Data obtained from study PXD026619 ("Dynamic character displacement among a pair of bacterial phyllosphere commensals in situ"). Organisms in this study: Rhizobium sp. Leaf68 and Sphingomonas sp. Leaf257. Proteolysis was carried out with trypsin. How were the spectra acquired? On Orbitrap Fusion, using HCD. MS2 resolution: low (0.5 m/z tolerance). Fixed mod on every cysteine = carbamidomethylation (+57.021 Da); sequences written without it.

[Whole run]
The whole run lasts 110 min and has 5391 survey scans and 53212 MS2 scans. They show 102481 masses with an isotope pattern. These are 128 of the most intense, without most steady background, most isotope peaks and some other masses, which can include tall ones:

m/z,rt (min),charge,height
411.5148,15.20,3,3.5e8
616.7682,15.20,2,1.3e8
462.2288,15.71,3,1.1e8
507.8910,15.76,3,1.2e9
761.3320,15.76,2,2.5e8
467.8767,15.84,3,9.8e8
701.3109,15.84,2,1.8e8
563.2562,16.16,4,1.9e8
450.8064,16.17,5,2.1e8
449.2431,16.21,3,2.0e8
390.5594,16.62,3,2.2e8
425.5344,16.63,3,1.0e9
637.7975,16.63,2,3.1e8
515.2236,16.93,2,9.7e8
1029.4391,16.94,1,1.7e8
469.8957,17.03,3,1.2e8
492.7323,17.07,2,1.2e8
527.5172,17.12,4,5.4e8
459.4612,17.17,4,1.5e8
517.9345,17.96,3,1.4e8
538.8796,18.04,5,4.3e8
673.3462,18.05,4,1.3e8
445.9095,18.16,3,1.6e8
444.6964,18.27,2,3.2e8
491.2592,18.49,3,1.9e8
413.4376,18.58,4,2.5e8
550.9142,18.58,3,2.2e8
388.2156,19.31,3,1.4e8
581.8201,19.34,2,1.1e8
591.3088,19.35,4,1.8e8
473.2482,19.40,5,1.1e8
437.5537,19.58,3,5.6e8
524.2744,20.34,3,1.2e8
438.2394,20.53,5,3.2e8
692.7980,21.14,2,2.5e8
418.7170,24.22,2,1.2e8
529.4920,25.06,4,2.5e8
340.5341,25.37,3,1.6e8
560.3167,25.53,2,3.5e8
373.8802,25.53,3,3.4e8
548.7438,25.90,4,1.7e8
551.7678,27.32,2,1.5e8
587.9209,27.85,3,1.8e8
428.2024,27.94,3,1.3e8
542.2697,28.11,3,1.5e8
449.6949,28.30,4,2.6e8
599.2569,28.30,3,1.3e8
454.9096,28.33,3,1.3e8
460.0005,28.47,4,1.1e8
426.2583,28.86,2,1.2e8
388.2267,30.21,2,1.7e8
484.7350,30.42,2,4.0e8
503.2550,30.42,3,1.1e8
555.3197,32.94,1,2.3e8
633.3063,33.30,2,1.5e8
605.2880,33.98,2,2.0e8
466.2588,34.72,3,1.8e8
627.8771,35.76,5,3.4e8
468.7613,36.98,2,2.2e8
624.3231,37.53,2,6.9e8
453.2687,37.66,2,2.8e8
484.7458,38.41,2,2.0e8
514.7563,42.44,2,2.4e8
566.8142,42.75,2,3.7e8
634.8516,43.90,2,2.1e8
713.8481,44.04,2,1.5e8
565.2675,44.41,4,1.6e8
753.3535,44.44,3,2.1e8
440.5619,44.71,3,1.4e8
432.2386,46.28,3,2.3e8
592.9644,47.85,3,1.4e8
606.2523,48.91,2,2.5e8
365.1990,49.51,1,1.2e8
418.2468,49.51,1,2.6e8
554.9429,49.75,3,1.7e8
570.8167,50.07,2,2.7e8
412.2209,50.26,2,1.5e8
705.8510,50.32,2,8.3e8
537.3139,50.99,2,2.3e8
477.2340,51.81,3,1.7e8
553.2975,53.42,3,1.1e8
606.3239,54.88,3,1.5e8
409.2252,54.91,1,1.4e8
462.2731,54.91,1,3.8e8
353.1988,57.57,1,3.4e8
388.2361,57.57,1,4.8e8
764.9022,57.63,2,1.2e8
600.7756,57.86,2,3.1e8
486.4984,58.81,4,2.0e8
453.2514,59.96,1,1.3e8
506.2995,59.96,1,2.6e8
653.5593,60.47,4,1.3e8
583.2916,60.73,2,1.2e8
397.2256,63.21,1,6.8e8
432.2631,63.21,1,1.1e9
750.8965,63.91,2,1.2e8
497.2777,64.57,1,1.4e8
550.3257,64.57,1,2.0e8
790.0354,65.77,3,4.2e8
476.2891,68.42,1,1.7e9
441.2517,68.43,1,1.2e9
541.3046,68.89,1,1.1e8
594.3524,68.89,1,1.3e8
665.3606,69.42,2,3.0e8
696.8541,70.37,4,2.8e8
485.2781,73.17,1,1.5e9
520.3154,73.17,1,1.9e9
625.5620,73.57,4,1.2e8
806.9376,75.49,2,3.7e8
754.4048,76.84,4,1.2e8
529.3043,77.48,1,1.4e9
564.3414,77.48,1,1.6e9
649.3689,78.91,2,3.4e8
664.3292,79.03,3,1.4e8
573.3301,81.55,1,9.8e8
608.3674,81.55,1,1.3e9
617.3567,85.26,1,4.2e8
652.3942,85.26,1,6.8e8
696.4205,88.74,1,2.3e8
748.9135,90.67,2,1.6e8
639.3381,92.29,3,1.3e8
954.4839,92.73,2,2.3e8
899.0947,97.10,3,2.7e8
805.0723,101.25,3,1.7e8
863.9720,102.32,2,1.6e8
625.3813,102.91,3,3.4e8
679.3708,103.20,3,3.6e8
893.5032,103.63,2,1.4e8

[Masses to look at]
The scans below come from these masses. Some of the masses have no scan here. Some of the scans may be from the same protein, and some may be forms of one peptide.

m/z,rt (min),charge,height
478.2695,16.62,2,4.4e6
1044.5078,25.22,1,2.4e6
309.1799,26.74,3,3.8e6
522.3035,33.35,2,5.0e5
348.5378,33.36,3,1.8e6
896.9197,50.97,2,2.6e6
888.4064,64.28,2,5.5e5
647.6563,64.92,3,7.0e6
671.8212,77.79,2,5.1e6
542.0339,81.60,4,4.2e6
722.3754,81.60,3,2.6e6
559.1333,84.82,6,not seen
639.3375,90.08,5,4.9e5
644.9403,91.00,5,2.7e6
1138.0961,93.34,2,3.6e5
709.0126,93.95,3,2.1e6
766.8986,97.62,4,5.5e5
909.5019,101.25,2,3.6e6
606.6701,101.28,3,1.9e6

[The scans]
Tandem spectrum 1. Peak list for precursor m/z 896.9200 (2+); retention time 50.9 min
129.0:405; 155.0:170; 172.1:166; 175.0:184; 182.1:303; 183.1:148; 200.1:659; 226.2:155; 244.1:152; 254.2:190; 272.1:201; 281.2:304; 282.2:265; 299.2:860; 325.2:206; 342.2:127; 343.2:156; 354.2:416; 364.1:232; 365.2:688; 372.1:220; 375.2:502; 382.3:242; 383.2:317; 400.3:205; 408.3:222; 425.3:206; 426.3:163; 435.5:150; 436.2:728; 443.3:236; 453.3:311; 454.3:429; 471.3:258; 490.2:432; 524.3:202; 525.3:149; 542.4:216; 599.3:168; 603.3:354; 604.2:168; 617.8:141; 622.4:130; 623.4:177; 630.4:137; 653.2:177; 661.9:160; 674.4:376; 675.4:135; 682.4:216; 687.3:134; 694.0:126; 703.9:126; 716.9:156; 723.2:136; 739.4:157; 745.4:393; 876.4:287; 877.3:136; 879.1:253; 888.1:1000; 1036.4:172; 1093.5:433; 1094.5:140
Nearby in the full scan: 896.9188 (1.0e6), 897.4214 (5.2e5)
Suggested sequence: QAVTAAGTGCMAALDAER, probability 99%
From: Thioredoxin reductase (trxB, A0ABU5LVD9, Sphingomonas sanguinis)
Ion assignments: 172.1 [a2], 175.0 [y1], 182.1 [b2-H2O], 200.1 [b2], 281.2 [b3-H2O], 299.2 [b3], 372.1 [a4], 375.2 [y3], 382.3 [b4-H2O], 383.2 [b4-NH3], 400.3 [b4], 443.3 [a5], 453.3 [b5-H2O], 454.3 [b5-NH3], 471.3 [b5], 490.2 [y4], 524.3 [b6-H2O], 542.4 [b6], 599.3 [b7], 603.3 [y5], 604.2 [y5 13C], 661.9 [y13++], 674.4 [y6], 675.4 [y6 13C], 682.4 [b8-H2O], 739.4 [b9-H2O], 745.4 [y7], 876.4 [y8], 877.3 [y8 13C], 888.1 [precursor-H2O++], 1036.4 [y9], 1093.5 [y10], 1094.5 [y10 13C]

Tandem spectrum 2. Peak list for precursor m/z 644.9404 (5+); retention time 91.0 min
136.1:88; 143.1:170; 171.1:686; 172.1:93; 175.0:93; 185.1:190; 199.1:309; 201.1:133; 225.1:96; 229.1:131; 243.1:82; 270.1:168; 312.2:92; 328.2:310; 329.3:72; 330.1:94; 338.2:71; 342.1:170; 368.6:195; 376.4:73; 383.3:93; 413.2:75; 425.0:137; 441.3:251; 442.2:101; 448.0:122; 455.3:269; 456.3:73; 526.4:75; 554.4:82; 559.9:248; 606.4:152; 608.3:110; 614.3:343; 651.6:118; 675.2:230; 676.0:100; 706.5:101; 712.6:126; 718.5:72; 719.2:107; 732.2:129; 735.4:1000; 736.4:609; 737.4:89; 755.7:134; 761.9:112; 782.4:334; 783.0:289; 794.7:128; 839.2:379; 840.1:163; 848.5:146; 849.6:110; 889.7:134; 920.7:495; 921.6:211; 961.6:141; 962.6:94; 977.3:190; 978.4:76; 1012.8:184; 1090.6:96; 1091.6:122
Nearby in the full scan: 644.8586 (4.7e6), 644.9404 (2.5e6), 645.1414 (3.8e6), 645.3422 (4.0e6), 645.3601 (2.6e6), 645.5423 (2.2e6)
Suggested sequence: VAVIGGGNTAVEEALYLTNHSDDVTLIHRR, probability 99%
From: Thioredoxin reductase (trxB, A0ABU5LVD9, Sphingomonas sanguinis)
Ion assignments: 136.1 [Y immonium], 143.1 [a2], 171.1 [b2], 175.0 [y1], 270.1 [b3], 383.3 [b4], 448.0 [y7++], 526.4 [a7], 554.4 [b7], 606.4 [y10++], 614.3 [y15+++], 718.5 [y18+++], 782.4 [y13++], 794.7 [y20+++], 839.2 [y14++], 920.7 [y15++], 977.3 [y16++], 1012.8 [y17++]

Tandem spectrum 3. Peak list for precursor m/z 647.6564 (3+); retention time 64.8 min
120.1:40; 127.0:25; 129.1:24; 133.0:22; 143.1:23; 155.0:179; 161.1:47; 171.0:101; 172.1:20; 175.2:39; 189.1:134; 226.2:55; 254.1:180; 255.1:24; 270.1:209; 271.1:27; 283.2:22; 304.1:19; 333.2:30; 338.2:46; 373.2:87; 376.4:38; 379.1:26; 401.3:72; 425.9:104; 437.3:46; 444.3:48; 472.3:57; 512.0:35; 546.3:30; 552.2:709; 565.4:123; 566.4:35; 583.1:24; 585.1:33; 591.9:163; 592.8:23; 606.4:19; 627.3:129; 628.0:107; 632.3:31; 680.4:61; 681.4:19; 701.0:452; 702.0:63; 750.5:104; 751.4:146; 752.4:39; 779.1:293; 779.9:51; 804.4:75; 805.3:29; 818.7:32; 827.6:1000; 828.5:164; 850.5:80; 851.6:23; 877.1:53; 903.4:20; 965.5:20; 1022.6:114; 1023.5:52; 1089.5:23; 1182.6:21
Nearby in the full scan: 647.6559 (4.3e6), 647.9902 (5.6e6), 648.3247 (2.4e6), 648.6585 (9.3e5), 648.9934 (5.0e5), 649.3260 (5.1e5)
Suggested sequence: TSVPGVFACGDVADKVYR, probability 99%
From: Thioredoxin reductase (trxB, A0ABU5LVD9, Sphingomonas sanguinis)
Ion assignments: 120.1 [F immonium], 161.1 [a2], 171.0 [b2-H2O], 175.2 [y1], 189.1 [b2], 270.1 [b3-H2O], 283.2 [y4++], 338.2 [y2], 376.4 [y6++], 425.9 [y7++], 437.3 [y3], 512.0 [y9++], 552.2 [y15+++], 565.4 [y4], 566.4 [y4 13C], 591.9 [y10++], 627.3 [y11++], 680.4 [y5], 681.4 [y5 13C], 701.0 [y12++], 750.5 [y13++], 751.4 [y6], 752.4 [y6 13C], 779.1 [y14++], 827.6 [y15++], 850.5 [y7], 851.6 [y7 13C], 877.1 [y16++], 965.5 [y8], 1022.6 [y9], 1023.5 [y9 13C], 1182.6 [y10]

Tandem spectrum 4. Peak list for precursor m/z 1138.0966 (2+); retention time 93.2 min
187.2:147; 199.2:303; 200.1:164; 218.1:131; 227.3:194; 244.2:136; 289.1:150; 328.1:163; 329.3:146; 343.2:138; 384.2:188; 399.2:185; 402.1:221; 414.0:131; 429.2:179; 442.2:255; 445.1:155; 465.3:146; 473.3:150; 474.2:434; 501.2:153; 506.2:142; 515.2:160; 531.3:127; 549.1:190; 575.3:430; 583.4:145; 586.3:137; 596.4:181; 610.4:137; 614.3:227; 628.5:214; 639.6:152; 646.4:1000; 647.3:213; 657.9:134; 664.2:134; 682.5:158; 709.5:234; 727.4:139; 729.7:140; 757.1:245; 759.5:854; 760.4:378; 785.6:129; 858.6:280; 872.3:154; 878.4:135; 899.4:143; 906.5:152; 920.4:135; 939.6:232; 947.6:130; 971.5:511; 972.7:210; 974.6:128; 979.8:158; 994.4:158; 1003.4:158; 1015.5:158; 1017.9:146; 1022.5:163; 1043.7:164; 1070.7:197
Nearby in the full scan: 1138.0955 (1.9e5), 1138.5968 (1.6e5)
Suggested sequence: LIGDGGDVYEGEVLVIATGAQAK, probability 99%
From: Thioredoxin reductase (trxB, A0ABU5LVD9, Sphingomonas sanguinis)
Ion assignments: 199.2 [a2], 218.1 [y2], 227.3 [b2], 399.2 [b4], 474.2 [y5], 575.3 [y6], 628.5 [b7 or y7-H2O], 646.4 [y7], 647.3 [y7 13C], 709.5 [b8-H2O], 727.4 [b8], 759.5 [y8], 760.4 [y8 13C], 858.6 [y9], 971.5 [y10], 972.7 [y10 13C], 1070.7 [y11]

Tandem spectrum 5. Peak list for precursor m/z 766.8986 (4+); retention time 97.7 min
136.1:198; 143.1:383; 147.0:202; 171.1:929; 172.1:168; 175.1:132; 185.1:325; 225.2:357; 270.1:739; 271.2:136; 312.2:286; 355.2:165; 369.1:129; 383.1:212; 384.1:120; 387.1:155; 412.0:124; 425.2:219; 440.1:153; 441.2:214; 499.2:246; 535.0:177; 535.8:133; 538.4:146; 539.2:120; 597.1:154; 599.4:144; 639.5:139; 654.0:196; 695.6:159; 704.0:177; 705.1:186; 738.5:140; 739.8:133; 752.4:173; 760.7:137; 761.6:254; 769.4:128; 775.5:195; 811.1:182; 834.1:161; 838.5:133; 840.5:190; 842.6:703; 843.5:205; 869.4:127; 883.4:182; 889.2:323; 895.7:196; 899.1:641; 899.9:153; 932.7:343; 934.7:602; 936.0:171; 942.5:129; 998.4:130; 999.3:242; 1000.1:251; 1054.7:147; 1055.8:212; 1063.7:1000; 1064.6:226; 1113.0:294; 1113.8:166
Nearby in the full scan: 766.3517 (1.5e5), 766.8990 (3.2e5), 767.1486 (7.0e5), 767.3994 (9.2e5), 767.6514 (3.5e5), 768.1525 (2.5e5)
Compared with scan 2, this peptide measures about 156.10 Da lighter. The peaks in common include scan 2's b2, b3, b4 and y1. Moved by the same mass, divided by the ion's charge: that scan's y15++ to 842.6 (y14++ here), y16++ to 899.1 (y15++ here), y17++ to 934.7 (y16++ here).
Suggested sequence: VAVIGGGNTAVEEALYLTNHSDDVTLIHR, probability 99%
From: Thioredoxin reductase (trxB, A0ABU5LVD9, Sphingomonas sanguinis)
Ion assignments: 136.1 [Y immonium], 143.1 [a2], 171.1 [b2], 175.1 [y1], 270.1 [b3], 312.2 [y2], 383.1 [b4], 425.2 [y3], 538.4 [y4], 639.5 [y5], 654.0 [y11++], 738.5 [y6], 769.4 [b9], 840.5 [b10], 842.6 [y14++], 899.1 [y15++], 932.7 [y26+++], 934.7 [y16++], 999.3 [y17++], 1063.7 [y18++], 1113.0 [y19++]

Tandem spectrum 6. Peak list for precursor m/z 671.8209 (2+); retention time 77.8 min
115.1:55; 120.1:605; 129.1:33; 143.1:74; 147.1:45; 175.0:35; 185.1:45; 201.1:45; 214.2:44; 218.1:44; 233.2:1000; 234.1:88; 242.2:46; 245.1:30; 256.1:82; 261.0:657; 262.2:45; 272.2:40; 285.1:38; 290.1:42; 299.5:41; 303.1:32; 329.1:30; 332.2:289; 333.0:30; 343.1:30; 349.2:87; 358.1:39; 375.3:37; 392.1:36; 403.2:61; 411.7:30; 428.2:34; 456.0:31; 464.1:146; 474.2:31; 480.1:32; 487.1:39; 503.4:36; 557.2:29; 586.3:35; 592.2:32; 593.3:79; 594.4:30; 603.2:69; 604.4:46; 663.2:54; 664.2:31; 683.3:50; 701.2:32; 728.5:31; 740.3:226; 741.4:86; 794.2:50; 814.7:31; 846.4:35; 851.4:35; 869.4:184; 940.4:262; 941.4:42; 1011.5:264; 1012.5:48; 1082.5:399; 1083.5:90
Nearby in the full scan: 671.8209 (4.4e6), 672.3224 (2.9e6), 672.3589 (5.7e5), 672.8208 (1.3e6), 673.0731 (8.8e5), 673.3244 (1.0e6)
Suggested sequence: FLAAAEFEDMAK, probability 99%
From: a variant or close relative of Thioredoxin reductase (trxB, A0ABU5LVD9, Sphingomonas sanguinis)
Ion assignments: 129.1 [y1-H2O], 147.1 [y1], 201.1 [y2-NH3], 218.1 [y2], 233.2 [a2], 261.0 [b2], 332.2 [b3], 349.2 [y3], 375.3 [a4], 403.2 [b4], 464.1 [y4], 474.2 [b5], 593.3 [y5], 594.4 [y5 13C], 740.3 [y6], 741.4 [y6 13C], 851.4 [y7-H2O], 869.4 [y7], 940.4 [y8], 941.4 [y8 13C], 1011.5 [y9], 1012.5 [y9 13C], 1082.5 [y10], 1083.5 [y10 13C]

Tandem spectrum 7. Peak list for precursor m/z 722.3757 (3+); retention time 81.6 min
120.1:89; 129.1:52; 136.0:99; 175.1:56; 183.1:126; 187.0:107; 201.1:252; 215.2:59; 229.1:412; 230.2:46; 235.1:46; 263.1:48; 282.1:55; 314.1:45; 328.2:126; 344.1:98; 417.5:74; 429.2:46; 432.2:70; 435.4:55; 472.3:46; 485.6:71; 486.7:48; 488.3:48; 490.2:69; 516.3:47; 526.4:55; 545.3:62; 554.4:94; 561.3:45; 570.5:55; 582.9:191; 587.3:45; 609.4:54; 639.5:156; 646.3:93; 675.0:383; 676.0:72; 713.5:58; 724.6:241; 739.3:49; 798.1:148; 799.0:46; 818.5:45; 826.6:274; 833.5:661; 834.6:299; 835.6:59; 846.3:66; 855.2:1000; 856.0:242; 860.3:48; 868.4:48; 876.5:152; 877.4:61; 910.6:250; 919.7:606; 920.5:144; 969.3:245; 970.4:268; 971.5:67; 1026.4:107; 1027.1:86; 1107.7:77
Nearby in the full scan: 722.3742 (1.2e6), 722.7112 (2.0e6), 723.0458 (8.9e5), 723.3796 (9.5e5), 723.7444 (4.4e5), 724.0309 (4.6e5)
Suggested sequence: LDVEGGFVAIGHHPATELFR, probability 99%
From: Thioredoxin reductase (trxB, A0ABU5LVD9, Sphingomonas sanguinis)
Ion assignments: 120.1 [F immonium], 175.1 [y1], 201.1 [a2], 229.1 [b2], 328.2 [b3], 435.4 [y3], 554.4 [y9++], 582.9 [y10++], 639.5 [y11++], 675.0 [y12++], 724.6 [y13++], 798.1 [y14++], 826.6 [y15++], 833.5 [y7], 834.6 [y7 13C], 855.2 [y16++], 910.6 [y17-H2O++], 919.7 [y17++], 969.3 [y18++], 970.4 [y8], 971.5 [y8 13C], 1026.4 [y19++], 1107.7 [y9]

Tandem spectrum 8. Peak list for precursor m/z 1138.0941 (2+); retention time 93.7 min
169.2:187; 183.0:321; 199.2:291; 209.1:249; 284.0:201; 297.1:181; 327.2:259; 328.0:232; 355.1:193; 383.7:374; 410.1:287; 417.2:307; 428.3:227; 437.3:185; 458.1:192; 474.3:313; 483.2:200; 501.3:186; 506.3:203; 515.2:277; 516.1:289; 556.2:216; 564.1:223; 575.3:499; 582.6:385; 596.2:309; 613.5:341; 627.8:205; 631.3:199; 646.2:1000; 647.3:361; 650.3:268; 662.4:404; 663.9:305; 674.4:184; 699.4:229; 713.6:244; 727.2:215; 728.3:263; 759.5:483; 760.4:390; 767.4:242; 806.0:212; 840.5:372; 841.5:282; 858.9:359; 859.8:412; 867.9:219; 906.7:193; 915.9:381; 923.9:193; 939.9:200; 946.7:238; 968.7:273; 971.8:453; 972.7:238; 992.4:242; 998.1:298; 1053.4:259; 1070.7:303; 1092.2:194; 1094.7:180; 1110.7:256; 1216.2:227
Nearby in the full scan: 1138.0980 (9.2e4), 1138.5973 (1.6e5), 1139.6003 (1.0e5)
The same precursor as scan 4. Shared peaks include scan 4's b8, y5, y6, y7, y8, y10 and y11.
Suggested sequence: LIGDGGDVYEGEVLVIATGAQAK, probability 90%
From: Thioredoxin reductase (trxB, A0ABU5LVD9, Sphingomonas sanguinis)
Ion assignments: 199.2 [a2], 209.1 [b2-H2O], 284.0 [b3], 417.2 [y4], 428.3 [a5], 474.3 [y5], 575.3 [y6], 646.2 [y7], 647.3 [y7 13C], 699.4 [a8], 727.2 [b8], 759.5 [y8], 971.8 [y10], 972.7 [y10 13C], 1070.7 [y11]

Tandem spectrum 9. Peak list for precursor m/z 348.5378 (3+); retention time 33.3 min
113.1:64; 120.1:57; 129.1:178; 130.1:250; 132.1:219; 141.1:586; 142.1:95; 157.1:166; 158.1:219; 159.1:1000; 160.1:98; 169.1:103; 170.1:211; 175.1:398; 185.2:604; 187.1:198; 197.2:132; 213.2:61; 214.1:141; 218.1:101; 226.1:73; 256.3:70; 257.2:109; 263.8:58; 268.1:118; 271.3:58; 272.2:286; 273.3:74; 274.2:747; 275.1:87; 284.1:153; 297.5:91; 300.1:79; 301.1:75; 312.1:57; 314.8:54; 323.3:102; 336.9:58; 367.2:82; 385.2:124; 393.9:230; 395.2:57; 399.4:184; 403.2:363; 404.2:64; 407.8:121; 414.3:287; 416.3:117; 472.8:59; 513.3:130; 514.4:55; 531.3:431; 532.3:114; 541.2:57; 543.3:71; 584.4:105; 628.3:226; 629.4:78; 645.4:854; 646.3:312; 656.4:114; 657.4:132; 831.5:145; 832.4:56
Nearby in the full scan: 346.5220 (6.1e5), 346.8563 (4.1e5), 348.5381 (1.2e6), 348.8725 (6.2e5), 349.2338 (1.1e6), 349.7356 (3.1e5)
Suggested sequence: VLWNKEVR, probability 98%
From: Thioredoxin reductase (trxB, A0ABU5LVD9, Sphingomonas sanguinis)
Ion assignments: 157.1 [y1-H2O], 158.1 [y1-NH3], 159.1 [W immonium], 175.1 [y1], 185.2 [a2], 213.2 [b2], 256.3 [y2-H2O], 274.2 [y2], 323.3 [y5++], 385.2 [y3-H2O], 399.4 [b3], 403.2 [y3], 404.2 [y3 13C], 416.3 [y6++], 472.8 [y7++], 513.3 [b4], 514.4 [b4 13C], 531.3 [y4], 532.3 [y4 13C], 628.3 [y5-NH3], 629.4 [y5-NH3 13C], 645.4 [y5], 646.3 [y5 13C], 831.5 [y6], 832.4 [y6 13C]

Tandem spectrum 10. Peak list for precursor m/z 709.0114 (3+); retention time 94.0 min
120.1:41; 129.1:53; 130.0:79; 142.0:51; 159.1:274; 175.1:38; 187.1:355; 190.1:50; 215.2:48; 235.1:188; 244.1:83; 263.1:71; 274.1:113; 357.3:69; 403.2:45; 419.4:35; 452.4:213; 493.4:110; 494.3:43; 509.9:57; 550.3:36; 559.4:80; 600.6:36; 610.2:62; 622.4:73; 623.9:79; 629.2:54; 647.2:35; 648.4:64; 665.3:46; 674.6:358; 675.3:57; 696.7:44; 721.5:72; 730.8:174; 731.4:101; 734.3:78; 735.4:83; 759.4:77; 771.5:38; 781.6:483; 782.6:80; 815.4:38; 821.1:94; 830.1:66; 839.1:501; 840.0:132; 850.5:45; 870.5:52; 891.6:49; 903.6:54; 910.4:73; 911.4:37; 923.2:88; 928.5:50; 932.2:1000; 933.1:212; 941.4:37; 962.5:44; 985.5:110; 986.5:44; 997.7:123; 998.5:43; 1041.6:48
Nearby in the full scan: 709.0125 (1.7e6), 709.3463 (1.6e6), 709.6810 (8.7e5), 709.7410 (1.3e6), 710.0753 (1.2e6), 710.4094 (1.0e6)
Suggested sequence: MMWDTITEVDLTNRPFR, probability 99%
From: Thioredoxin reductase (trxB, A0ABU5LVD9, Sphingomonas sanguinis)
Ion assignments: 120.1 [F immonium], 159.1 [W immonium], 175.1 [y1], 235.1 [a2], 263.1 [b2], 419.4 [y3], 452.4 [y7++], 509.9 [y8++], 559.4 [y9++], 623.9 [y10++], 647.2 [b5-H2O], 674.6 [y11++], 730.8 [y12++], 781.6 [y13++], 839.1 [y14++], 903.6 [y7], 923.2 [y15-H2O++], 932.2 [y15++], 997.7 [y16++]

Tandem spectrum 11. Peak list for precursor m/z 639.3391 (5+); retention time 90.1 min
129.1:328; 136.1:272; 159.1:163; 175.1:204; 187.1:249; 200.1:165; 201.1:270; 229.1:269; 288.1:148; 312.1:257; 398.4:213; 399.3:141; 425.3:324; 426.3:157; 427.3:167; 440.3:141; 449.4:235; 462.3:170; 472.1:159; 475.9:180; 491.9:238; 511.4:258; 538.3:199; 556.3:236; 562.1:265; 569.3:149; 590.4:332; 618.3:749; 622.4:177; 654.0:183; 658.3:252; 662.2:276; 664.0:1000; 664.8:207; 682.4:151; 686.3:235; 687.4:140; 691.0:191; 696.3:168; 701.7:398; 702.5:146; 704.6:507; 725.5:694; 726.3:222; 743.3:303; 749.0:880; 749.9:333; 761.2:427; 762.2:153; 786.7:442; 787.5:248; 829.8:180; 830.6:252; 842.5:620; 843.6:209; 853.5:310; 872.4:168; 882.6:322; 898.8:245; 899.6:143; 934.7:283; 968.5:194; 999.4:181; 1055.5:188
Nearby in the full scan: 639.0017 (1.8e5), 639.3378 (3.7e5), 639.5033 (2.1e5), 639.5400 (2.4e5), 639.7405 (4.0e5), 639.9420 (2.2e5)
Compared with scan 5, the neutral mass is about 128.09 Da heavier. The peaks in common include that scan's y1, y2, y3, y4, y11++, y14++, y16++ and y17++. Shifted by that mass: that scan's b3 to 398.4 (b4 here), b4 to 511.4 (b5 here).
Suggested sequence: KVAVIGGGNTAVEEALYLTNHSDDVTLIHR, probability 99%
From: Thioredoxin reductase (trxB, A0ABU5LVD9, Sphingomonas sanguinis)
Ion assignments: 136.1 [Y immonium], 175.1 [y1], 200.1 [a2 or b4++], 312.1 [y2], 398.4 [b4], 425.3 [y3], 427.3 [y7++], 449.4 [b10++], 511.4 [b5], 538.3 [y4], 622.4 [y5-NH3], 654.0 [y11++], 682.4 [b8], 704.6 [y12++], 761.2 [y13++], 842.5 [y14++], 853.5 [y7], 934.7 [y16++], 968.5 [y8 or b11], 999.4 [y17++], 1055.5 [y9]

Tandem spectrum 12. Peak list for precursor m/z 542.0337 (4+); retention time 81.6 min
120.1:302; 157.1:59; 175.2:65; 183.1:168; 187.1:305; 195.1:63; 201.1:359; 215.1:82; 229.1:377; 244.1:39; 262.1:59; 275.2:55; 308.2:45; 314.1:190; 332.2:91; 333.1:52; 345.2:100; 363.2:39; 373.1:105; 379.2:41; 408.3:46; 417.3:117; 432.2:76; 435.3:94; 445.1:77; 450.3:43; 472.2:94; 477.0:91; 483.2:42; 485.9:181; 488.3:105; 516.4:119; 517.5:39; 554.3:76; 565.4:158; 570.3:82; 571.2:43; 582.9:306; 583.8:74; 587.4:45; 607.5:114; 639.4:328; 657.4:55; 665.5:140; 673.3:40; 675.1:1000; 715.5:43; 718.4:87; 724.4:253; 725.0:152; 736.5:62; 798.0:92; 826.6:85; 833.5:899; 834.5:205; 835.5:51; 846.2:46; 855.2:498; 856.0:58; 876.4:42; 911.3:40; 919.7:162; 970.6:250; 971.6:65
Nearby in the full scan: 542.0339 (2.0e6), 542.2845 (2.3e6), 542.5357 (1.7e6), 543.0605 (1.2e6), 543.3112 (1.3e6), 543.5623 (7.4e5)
The same neutral mass as scan 7, at another charge and at about the same time. The peaks in common include that scan's y10++, y11++, y12++, y13++, y14++, y15++, y16++ and y17++.
Suggested sequence: LDVEGGFVAIGHHPATELFR, probability 99%
From: Thioredoxin reductase (trxB, A0ABU5LVD9, Sphingomonas sanguinis)
Ion assignments: 120.1 [F immonium], 157.1 [y1-H2O], 175.2 [y1], 201.1 [a2], 229.1 [b2], 417.3 [y3-H2O or y7++], 435.3 [y3], 485.9 [y8++], 582.9 [y10++], 639.4 [y11++], 665.5 [y5], 675.1 [y12++], 718.4 [b7], 724.4 [y13++], 736.5 [y6], 798.0 [y14++], 826.6 [y15++], 833.5 [y7], 834.5 [y7 13C], 855.2 [y16++], 919.7 [y17++], 970.6 [y8], 971.6 [y8 13C]

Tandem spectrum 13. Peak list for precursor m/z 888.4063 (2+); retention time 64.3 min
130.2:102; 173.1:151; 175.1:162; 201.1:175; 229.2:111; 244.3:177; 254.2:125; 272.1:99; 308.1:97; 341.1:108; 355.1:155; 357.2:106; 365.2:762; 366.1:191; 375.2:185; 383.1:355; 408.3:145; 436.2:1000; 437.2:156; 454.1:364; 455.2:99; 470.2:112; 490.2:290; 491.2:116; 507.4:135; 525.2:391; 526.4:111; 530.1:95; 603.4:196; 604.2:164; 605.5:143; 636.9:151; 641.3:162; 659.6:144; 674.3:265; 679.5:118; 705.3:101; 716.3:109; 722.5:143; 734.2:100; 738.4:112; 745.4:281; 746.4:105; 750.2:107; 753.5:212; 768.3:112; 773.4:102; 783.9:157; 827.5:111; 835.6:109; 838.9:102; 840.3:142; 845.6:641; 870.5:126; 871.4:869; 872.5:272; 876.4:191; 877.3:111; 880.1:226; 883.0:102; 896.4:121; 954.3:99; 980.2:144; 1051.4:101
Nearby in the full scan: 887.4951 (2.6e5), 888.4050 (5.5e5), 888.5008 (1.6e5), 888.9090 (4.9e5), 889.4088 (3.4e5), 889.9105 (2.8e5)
Against scan 1, the neutral mass is about 17.03 Da lighter. Recurring here: scan 1's y1, y3, y4, y5, y6, y7 and y8. Shifted by that mass: that scan's b4 to 383.1, b5 to 454.1, b6 to 525.2.
Suggested sequence: [Gln->pyro-Glu]-QAVTAAGTGCMAALDAER, probability 99%
From: Thioredoxin reductase (trxB, A0ABU5LVD9, Sphingomonas sanguinis)
Ion assignments: 175.1 [y1], 254.2 [a3], 355.1 [a4], 357.2 [y3-H2O], 365.2 [b4-H2O], 375.2 [y3], 383.1 [b4], 436.2 [b5-H2O], 454.1 [b5], 455.2 [b5 13C], 490.2 [y4], 491.2 [y4 13C], 525.2 [b6], 526.4 [b6 13C], 603.4 [y5], 674.3 [y6], 745.4 [y7], 746.4 [y7 13C], 876.4 [y8], 877.3 [y8 13C]

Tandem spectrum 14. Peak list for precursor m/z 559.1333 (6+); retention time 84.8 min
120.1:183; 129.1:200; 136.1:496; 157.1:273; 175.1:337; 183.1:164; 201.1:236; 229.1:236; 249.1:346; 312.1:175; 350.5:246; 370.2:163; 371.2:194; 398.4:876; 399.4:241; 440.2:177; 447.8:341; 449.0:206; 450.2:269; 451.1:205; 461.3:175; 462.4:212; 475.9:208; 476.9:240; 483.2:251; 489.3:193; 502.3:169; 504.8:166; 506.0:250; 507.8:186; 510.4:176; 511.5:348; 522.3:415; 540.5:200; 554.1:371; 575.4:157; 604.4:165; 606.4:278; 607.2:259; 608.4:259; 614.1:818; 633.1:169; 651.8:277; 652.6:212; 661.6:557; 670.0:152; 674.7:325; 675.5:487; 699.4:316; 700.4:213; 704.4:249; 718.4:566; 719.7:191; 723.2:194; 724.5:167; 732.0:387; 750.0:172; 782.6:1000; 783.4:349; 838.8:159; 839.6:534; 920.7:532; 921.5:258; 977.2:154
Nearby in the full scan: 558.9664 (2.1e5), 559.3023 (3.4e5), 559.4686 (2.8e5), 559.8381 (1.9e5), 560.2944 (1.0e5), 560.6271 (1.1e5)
Suggested sequence: KVAVIGGGNTAVEEALYLTNHSDDVTLIHRR with an M+1 precursor, probability 75%; else KVAVIGGGN[Deamidated]TAVEEALYLTNHSDDVTLIHRR, probability 20%
From: Thioredoxin reductase (trxB, A0ABU5LVD9, Sphingomonas sanguinis)
Ion assignments (first sequence): 136.1 [Y immonium], 175.1 [y1], 398.4 [b4], 399.4 [b4 13C], 511.5 [b5], 606.4 [y10++], 614.1 [y15+++], 732.0 [y12++], 782.6 [y13++], 920.7 [y15++], 977.2 [y16++]

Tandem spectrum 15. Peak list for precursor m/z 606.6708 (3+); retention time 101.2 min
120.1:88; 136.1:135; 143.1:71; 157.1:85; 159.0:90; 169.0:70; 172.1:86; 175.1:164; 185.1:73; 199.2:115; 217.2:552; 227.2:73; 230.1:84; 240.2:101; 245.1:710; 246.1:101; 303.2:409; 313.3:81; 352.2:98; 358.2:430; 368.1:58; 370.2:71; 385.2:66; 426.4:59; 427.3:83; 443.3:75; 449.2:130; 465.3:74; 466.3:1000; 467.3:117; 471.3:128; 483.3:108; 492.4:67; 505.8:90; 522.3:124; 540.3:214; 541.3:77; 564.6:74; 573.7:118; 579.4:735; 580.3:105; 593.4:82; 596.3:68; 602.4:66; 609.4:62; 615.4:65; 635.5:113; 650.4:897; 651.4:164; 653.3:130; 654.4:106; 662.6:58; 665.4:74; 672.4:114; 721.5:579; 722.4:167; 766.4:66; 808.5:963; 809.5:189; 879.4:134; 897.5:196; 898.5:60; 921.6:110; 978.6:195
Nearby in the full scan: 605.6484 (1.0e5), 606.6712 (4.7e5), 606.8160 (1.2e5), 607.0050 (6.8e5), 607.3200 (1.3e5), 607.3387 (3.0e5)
Suggested sequence: MLILGSGPAGLSAAIYGAR, probability 99%
From: Thioredoxin reductase (trxB, A0ABU5LVD9, Sphingomonas sanguinis)
Ion assignments: 136.1 [Y immonium], 157.1 [y1-H2O], 175.1 [y1], 217.2 [a2], 227.2 [b2-H2O], 245.1 [b2], 303.2 [y3], 358.2 [b3], 443.3 [a4], 449.2 [b10++ or y4-NH3], 466.3 [y4], 467.3 [y4 13C], 471.3 [b4], 505.8 [b11++], 540.3 [b12-H2O++], 573.7 [y12++], 579.4 [y5], 580.3 [y5 13C], 593.4 [y13-H2O++], 602.4 [y13++], 615.4 [b6], 650.4 [y6], 651.4 [y6 13C], 665.4 [y15-H2O++], 672.4 [b7], 721.5 [y7], 722.4 [y7 13C], 808.5 [y8], 809.5 [y8 13C], 897.5 [b10], 898.5 [b10 13C], 921.6 [y9], 978.6 [y10]

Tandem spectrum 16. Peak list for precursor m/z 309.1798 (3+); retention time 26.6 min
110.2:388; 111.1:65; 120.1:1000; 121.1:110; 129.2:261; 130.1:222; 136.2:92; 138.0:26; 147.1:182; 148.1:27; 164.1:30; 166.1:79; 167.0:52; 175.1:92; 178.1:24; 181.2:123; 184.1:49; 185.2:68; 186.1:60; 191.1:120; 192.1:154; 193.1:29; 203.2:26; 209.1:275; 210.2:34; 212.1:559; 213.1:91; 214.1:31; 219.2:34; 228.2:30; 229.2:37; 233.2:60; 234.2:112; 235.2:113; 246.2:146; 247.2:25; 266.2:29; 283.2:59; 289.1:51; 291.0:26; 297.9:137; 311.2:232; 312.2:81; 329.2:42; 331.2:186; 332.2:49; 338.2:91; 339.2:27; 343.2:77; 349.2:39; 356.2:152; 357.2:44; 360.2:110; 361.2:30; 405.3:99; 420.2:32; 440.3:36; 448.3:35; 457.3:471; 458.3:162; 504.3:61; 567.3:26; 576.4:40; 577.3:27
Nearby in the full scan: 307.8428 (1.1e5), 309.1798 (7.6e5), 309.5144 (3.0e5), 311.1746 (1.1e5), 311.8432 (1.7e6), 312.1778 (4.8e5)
Suggested sequence: LFAHPNVK, probability 80%; else other, probability 20%
From: Thioredoxin reductase (trxB, A0ABU5LVD9, Sphingomonas sanguinis), if the peptide is right
Ion assignments: 110.2 [H immonium], 120.1 [F immonium], 129.2 [y1-H2O], 147.1 [y1], 235.2 [b4++], 246.2 [y2], 297.9 [y5++], 360.2 [y3], 361.2 [y3 13C], 457.3 [y4], 458.3 [y4 13C]

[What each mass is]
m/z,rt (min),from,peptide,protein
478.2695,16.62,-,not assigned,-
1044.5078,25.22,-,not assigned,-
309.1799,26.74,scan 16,LFAHPNVK (uncertain),"trxB, if the peptide is right"
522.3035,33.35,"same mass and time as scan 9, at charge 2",VLWNKEVR,trxB
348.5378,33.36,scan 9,VLWNKEVR,trxB
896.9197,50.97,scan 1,QAVTAAGTGCMAALDAER,trxB
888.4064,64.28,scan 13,[Gln->pyro-Glu]-QAVTAAGTGCMAALDAER,trxB
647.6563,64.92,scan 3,TSVPGVFACGDVADKVYR,trxB
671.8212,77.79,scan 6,FLAAAEFEDMAK,a variant or close relative of trxB
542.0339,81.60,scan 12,LDVEGGFVAIGHHPATELFR,trxB
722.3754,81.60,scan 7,LDVEGGFVAIGHHPATELFR,trxB
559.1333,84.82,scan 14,KVAVIGGGNTAVEEALYLTNHSDDVTLIHRR with an M+1 precursor (uncertain),trxB
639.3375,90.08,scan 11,KVAVIGGGNTAVEEALYLTNHSDDVTLIHR,trxB
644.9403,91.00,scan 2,VAVIGGGNTAVEEALYLTNHSDDVTLIHRR,trxB
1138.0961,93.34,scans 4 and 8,LIGDGGDVYEGEVLVIATGAQAK,trxB
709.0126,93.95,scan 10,MMWDTITEVDLTNRPFR,trxB
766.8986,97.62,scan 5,VAVIGGGNTAVEEALYLTNHSDDVTLIHR,trxB
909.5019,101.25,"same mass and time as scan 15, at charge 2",MLILGSGPAGLSAAIYGAR,trxB
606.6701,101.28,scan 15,MLILGSGPAGLSAAIYGAR,trxB

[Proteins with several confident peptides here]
- Scans 1, 2, 3, 4, 5, 6, 7, 8, 9, 10, 11, 12, 13, 14 and 15: 12 peptides of Thioredoxin reductase (trxB, A0ABU5LVD9, Sphingomonas sanguinis) or of its close relatives. Scan 16 may belong here too.